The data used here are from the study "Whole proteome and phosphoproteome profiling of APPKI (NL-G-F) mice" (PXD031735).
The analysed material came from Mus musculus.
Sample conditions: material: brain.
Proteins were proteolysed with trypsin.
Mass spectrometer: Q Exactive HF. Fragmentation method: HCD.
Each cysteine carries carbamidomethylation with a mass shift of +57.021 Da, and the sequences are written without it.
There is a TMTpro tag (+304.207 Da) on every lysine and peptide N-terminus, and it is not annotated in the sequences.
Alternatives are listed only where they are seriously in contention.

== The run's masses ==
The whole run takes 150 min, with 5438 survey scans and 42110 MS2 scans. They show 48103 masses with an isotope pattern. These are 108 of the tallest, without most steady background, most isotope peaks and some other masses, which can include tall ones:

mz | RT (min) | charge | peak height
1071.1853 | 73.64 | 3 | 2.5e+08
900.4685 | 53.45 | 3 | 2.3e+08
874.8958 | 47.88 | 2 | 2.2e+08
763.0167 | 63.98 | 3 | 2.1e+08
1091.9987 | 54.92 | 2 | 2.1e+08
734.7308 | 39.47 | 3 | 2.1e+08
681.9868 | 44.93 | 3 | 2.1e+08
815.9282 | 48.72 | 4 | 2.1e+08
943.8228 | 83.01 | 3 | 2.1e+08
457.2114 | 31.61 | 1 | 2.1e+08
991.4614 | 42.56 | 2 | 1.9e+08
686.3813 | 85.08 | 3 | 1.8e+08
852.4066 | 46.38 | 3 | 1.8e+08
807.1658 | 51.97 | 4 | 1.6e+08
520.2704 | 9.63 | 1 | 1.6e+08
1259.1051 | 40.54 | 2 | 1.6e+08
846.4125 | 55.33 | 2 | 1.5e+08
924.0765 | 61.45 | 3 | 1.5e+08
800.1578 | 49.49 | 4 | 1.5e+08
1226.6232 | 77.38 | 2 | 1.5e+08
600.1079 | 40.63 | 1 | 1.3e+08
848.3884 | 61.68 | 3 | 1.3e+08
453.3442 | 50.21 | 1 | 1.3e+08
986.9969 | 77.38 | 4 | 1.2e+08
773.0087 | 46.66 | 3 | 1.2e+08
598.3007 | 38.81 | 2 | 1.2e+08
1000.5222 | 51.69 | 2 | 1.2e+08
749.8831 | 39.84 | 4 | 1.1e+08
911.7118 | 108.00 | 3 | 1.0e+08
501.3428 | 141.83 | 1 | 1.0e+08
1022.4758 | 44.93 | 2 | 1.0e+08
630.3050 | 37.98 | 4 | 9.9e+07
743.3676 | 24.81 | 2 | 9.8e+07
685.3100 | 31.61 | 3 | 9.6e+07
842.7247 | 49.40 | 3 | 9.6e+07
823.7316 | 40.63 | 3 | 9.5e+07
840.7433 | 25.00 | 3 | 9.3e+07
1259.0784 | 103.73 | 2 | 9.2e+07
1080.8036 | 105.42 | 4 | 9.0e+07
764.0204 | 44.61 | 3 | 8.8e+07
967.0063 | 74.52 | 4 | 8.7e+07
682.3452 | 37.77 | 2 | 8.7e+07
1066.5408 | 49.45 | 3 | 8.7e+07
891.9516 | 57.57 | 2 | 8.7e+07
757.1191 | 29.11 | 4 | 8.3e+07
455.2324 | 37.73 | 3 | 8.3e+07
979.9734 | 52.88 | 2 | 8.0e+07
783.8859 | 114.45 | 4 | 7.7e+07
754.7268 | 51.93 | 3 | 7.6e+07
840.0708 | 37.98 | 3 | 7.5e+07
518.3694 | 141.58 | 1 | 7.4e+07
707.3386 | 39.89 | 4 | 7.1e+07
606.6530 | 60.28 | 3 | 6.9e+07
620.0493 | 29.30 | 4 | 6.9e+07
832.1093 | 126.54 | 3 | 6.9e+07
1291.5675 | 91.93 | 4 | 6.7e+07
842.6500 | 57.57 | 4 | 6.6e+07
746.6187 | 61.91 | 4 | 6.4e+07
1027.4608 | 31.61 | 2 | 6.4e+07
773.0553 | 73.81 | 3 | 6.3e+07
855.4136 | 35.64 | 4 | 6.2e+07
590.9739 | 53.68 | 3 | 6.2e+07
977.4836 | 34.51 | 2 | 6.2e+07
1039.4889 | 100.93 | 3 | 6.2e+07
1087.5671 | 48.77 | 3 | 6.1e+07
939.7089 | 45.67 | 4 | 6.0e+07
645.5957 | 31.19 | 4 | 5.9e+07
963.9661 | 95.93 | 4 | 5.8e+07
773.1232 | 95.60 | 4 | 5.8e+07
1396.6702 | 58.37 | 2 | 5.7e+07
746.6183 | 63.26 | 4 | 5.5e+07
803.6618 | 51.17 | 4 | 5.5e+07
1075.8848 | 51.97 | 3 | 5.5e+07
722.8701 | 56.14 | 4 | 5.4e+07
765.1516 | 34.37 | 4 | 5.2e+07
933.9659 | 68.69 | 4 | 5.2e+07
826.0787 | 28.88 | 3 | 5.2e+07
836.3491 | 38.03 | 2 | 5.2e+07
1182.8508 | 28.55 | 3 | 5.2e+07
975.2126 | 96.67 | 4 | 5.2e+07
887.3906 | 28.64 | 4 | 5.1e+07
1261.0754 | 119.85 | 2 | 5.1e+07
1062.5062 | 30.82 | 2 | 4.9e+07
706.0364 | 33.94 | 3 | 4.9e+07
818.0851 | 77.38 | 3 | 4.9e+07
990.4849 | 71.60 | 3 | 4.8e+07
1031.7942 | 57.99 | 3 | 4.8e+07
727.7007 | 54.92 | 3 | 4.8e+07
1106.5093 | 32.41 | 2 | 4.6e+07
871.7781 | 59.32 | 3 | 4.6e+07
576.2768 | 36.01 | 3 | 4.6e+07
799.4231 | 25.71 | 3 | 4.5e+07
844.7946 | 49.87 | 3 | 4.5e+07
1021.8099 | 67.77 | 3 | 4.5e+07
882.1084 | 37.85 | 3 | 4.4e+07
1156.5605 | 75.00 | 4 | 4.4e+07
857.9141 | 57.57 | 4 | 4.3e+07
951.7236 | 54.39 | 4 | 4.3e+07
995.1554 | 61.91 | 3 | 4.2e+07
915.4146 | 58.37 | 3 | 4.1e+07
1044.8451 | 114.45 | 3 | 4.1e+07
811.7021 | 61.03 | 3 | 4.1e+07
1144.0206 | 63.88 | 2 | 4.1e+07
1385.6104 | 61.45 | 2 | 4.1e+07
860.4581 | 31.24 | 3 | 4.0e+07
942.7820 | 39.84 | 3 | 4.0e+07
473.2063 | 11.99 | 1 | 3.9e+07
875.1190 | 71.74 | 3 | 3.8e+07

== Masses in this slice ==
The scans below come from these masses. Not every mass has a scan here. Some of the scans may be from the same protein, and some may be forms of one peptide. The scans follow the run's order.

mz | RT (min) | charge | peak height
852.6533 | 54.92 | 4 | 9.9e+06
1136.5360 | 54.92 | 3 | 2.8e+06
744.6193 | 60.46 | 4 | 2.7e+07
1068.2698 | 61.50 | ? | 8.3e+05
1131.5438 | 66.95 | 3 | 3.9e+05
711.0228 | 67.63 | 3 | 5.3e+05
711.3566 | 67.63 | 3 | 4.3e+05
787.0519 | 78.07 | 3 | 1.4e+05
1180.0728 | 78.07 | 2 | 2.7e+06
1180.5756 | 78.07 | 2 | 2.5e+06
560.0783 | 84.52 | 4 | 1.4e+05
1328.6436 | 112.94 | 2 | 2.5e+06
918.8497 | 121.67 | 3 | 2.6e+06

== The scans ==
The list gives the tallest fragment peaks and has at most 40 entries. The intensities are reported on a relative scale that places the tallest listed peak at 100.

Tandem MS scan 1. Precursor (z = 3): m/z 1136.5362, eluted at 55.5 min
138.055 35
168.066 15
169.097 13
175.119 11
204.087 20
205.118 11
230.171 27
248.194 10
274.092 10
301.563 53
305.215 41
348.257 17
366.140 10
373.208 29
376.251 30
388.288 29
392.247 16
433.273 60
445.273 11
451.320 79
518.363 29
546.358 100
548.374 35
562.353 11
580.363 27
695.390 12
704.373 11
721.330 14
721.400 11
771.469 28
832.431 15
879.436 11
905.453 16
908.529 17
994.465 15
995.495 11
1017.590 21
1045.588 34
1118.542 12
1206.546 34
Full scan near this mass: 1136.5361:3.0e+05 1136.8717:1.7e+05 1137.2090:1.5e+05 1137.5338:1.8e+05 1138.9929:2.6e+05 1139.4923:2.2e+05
Peaks accounted for:
451.320,y1 +K
580.363,y2 +E
695.390,y3 +D
376.251,b1 +A
433.273,b2 +G
546.358,b3 +I
771.469,b5 +PQ
908.529,b6 +H
1045.588,b7 +H
562.353,y2-H2O
879.436,y5-H3PO4
994.465,y6-H3PO4
1206.546,y8-H3PO4
348.257,a1
518.363,a3
1017.590,a7
305.215,whole tag
Proposed peptide: AGIPQHHPPM[Oxidation]AQNLQYPDDS[Phospho]DDEK
Confidence: high, 99%
Next best: none
From: Nectin-1 (Nectin1, Q9JKF6)

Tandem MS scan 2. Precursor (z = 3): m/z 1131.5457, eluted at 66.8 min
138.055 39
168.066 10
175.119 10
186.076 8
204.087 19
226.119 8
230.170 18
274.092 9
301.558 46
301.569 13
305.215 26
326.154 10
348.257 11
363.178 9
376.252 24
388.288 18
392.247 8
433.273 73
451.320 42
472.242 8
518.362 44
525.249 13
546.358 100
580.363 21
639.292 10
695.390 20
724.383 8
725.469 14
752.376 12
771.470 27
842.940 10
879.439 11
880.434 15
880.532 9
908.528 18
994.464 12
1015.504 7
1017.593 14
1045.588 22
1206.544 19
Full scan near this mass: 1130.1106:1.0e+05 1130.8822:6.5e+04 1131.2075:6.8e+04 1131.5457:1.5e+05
Peaks accounted for:
451.320,y1 +K
580.363,y2 +E
695.390,y3 +D
376.252,b1 +A
433.273,b2 +G
546.358,b3 +I
771.470,b5 +PQ
908.528,b6 +H
1045.588,b7 +H
879.439,y5-H3PO4
994.464,y6-H3PO4
1206.544,y8-H3PO4
348.257,a1
518.362,a3
880.532,a6
1017.593,a7
226.119,int. PQ
326.154,int. PPM
363.178,int. PQH
525.249,int. PPMAQ
639.292,int. PPMAQN
305.215,whole tag
880.434,y5-H3PO4 isotope
Proposed peptide: AGIPQHHPPMAQNLQYPDDS[Phospho]DDEK as its M+1 isotope
Confidence: fairly high, 90%
Next best: none
From: Nectin-1 (Nectin1, Q9JKF6)

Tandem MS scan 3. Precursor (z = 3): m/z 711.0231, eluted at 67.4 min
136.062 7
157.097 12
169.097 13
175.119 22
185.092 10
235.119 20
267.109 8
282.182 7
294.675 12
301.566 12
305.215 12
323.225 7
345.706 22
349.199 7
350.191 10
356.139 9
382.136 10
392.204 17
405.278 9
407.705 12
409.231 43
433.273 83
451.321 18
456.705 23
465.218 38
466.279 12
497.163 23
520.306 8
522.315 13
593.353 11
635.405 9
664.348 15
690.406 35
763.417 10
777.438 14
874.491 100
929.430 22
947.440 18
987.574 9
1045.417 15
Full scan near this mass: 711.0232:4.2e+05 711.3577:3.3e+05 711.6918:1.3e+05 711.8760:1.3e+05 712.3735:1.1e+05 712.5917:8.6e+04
Peaks accounted for:
175.119,y1 +R
409.231,y3 +PH
522.315,y4 +L
593.353,y5 +A
690.406,y6 +P
345.706,y6²⁺
777.438,y7 +S
874.491,y8 +P
987.574,y9 +L
433.273,b1 +Q
520.306,b2 +S
1045.417,b6
392.204,y3-NH3
947.440,b6-H3PO4
405.278,a1
157.097,int. PS-CO
169.097,int. PA
185.092,int. PS
235.119,int. PH
282.182,int. PAL
305.215,whole tag
Proposed peptide: QSS[Phospho]QDDVLPSPALPHR
Confidence: fairly high, 95%
Next best: none
From: Voltage-dependent L-type calcium channel subunit alpha-1D (Cacna1d, Q99246)

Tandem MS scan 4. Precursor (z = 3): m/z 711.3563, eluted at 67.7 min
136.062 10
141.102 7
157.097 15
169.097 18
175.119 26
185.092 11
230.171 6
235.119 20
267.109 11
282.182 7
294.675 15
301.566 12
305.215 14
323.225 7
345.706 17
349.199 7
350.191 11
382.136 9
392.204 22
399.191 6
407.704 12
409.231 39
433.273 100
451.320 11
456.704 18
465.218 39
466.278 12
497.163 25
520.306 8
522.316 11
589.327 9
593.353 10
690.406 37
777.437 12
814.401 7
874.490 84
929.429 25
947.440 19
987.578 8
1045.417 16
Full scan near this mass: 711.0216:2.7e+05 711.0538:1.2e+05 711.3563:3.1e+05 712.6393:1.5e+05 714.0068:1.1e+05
Peaks accounted for:
175.119,y1 +R
409.231,y3 +PH
522.316,y4 +L
593.353,y5 +A
690.406,y6 +P
345.706,y6²⁺
777.437,y7 +S
874.490,y8 +P
987.578,y9 +L
433.273,b1 +Q
520.306,b2 +S
1045.417,b6
392.204,y3-NH3
589.327,b3-H3PO4
947.440,b6-H3PO4
141.102,int. PA-CO
157.097,int. PS-CO
169.097,int. PA
185.092,int. PS
235.119,int. PH
282.182,int. PAL
305.215,whole tag
Proposed peptide: QSS[Phospho]QDDVLPSPALPHR as its M+1 isotope
Confidence: fairly high, 95%
Next best: none
From: Voltage-dependent L-type calcium channel subunit alpha-1D (Cacna1d, Q99246)

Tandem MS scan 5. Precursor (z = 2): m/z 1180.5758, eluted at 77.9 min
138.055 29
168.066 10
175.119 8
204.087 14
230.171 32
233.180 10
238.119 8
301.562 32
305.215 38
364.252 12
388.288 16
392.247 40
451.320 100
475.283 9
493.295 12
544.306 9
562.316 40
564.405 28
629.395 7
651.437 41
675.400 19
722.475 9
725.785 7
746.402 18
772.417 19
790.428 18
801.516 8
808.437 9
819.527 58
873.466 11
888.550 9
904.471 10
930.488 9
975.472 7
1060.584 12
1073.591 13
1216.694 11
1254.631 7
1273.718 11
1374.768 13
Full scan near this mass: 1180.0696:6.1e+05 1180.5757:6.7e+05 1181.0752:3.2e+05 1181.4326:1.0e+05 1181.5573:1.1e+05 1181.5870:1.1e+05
Peaks accounted for:
451.320,y1 +K
564.405,y2 +L
651.437,y3 +S
722.475,y4 +A
819.527,y5 +P
392.247,b1 +S
493.295,b2 +T
808.437,b5 +SID
801.516,y5-H2O
888.550,y6-H3PO4
475.283,b2-H2O
562.316,b3-H2O
675.400,b4-H2O
790.428,b5-H2O
364.252,a1
305.215,whole tag
Proposed peptide: STSIDT[Phospho]GPTES[Phospho]PASLK as its M+1 isotope
Confidence: low, 60%
Next best: STS[Phospho]IDTGPTES[Phospho]PASLK as its M+1 isotope (very low, 35%)
Same sequence; the site is what is uncertain.
From: Intersectin-1 (Itsn1, Q9Z0R4)

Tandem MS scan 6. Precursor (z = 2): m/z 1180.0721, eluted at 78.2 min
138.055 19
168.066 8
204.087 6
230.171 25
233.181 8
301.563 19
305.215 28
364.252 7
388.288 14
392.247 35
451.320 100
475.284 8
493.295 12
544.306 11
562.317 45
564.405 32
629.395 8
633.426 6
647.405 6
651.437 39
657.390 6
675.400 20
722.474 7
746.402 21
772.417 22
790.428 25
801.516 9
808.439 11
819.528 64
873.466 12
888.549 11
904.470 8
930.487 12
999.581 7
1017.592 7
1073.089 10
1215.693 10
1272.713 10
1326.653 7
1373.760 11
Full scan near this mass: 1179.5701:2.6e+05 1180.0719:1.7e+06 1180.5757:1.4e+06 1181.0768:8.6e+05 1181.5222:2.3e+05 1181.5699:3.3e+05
Peaks accounted for:
451.320,y1 +K
564.405,y2 +L
651.437,y3 +S
722.474,y4 +A
819.528,y5 +P
392.247,b1 +S
493.295,b2 +T
633.426,y3-H2O
801.516,y5-H2O
888.549,y6-H3PO4
1017.592,y7-H3PO4
1215.693,y9-H3PO4
1272.713,y10-H3PO4
1373.760,y11-H3PO4
475.284,b2-H2O
562.317,b3-H3PO4
675.400,b4-H3PO4
790.428,b5-H3PO4
364.252,a1
305.215,whole tag
Proposed peptide: STS[Phospho]IDTGPTES[Phospho]PASLK
Confidence: fairly high, 85%
Next best: STSIDT[Phospho]GPTES[Phospho]PASLK (very low, 10%)
Same sequence; the site is what is uncertain.
From: Intersectin-1 (Itsn1, Q9Z0R4)

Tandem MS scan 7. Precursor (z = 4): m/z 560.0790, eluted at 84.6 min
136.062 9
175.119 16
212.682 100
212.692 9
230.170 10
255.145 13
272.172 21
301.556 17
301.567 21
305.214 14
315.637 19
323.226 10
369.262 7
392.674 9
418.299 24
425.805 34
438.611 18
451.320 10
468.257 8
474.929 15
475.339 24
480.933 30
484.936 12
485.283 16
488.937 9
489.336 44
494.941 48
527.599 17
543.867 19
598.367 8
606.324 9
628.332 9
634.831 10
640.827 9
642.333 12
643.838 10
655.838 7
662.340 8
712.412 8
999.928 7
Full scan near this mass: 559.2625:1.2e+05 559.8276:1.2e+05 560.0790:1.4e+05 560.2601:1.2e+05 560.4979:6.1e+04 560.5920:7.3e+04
Peaks accounted for:
175.119,y1 +R
272.172,y2 +P
485.283,y4 +NV
598.367,y5 +I
712.412,y6 +N
369.262,b1²⁺ +K
425.805,b2²⁺ +L
475.339,b3²⁺ +V
543.867,b4²⁺ +H
255.145,y2-NH3
468.257,y4-NH3
305.214,whole tag
Proposed peptide: KLVHTGS[Phospho]LNINVPR as its M+1 isotope
Confidence: low, 55%
Next best: KLVHT[Phospho]GSLNINVPR as its M+1 isotope (low, 40%)
Same sequence; the site is what is uncertain.
From: 3',5'-cyclic-AMP phosphodiesterase 4A (Pde4a, O89084)

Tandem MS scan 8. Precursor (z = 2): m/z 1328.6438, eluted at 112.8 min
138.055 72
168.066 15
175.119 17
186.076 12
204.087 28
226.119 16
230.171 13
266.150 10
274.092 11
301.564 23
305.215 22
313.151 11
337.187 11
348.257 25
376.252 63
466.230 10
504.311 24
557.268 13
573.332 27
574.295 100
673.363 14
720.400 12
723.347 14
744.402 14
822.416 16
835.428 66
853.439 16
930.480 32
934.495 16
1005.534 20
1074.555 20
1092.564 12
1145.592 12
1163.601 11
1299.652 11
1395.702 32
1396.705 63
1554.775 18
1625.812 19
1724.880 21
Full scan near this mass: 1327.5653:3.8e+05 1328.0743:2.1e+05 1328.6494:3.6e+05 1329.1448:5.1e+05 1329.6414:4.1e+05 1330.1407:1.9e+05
Peaks accounted for:
175.119,y1 +R
574.295,y5
673.363,y6 +V
744.402,y7 +A
930.480,y8 +W
1395.702,y13
376.252,b1 +A
504.311,b2 +Q
557.268,y5-NH3
853.439,y17-H2O²⁺
573.332,b3-H3PO4
720.400,b4-H3PO4
835.428,b5-H3PO4
934.495,b6-H3PO4
1005.534,b7-H3PO4
1092.564,b8-H3PO4
1163.601,b9-H3PO4
348.257,a1
226.119,int. PQ
266.150,int. APP
313.151,int. PQS
337.187,int. APPA
466.230,int. PPAAE
305.215,whole tag
Proposed peptide: AQS[Phospho]FDVASAPPAAEWAVPQSSR
Confidence: high, 99%
Next best: none
From: Intersectin-1 (Itsn1, Q9Z0R4)

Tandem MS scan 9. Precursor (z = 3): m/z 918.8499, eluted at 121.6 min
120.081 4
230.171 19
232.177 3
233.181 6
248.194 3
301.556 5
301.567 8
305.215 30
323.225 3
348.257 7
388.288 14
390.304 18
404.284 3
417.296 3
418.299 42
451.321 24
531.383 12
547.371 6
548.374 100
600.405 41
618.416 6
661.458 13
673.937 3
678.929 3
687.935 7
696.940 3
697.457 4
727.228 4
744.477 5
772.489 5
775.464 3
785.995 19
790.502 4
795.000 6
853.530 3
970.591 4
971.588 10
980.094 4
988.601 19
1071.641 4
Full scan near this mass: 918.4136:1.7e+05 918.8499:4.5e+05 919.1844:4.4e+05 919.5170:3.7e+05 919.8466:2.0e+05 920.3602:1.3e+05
Peaks accounted for:
451.321,y1 +K
548.374,y2 +P
661.458,y3 +L
790.502,y4 +E
988.601,y6 +PT
418.299,b1 +L
531.383,b2 +L
772.489,y4-H2O
970.591,y6-H2O
1071.641,y7-H3PO4
980.094,y13-H3PO4²⁺
600.405,b3-H3PO4
697.457,b4-H3PO4
687.935,b8-H3PO4²⁺
744.477,b9-H3PO4²⁺
390.304,a1
775.464,int. PGTSK
305.215,whole tag
Proposed peptide: LLS[Phospho]PGTSKIT[Phospho]PTELPK
Confidence: low, 50%
Next best: LLSPGTS[Phospho]KIT[Phospho]PTELPK (very low, 25%); LLSPGT[Phospho]SKIT[Phospho]PTELPK (very low, 15%)
Same sequence; the site is what is uncertain.
From: Intersectin-1 (Itsn1, Q9Z0R4)

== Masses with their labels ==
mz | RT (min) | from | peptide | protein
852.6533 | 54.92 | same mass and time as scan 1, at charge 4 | AGIPQHHPPM[Oxidation]AQNLQYPDDS[Phospho]DDEK | Nectin1
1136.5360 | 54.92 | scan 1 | AGIPQHHPPM[Oxidation]AQNLQYPDDS[Phospho]DDEK | Nectin1
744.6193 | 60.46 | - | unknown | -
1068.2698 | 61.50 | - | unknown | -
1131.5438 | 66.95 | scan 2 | AGIPQHHPPMAQNLQYPDDS[Phospho]DDEK as its M+1 isotope | Nectin1
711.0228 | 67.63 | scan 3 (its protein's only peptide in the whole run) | QSS[Phospho]QDDVLPSPALPHR | Cacna1d (rests on one peptide)
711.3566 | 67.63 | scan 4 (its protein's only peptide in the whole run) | QSS[Phospho]QDDVLPSPALPHR as its M+1 isotope | Cacna1d (rests on one peptide)
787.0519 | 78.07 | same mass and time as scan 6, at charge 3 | STS[Phospho]IDTGPTES[Phospho]PASLK (site uncertain) | Itsn1
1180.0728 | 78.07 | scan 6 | STS[Phospho]IDTGPTES[Phospho]PASLK (site uncertain) | Itsn1
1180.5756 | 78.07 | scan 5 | STSIDT[Phospho]GPTES[Phospho]PASLK as its M+1 isotope (site uncertain) | Itsn1
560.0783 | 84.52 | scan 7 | KLVHTGS[Phospho]LNINVPR as its M+1 isotope (site uncertain) | Pde4a
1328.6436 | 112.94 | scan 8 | AQS[Phospho]FDVASAPPAAEWAVPQSSR | Itsn1
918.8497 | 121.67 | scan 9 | LLS[Phospho]PGTSKIT[Phospho]PTELPK (site uncertain) | Itsn1

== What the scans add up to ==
- Scans 5, 6, 8 and 9: 3 peptides of Intersectin-1 (Itsn1, Q9Z0R4). These scans cover residues 201-222, 969-984 and 1128-1143 of its 1714 residues.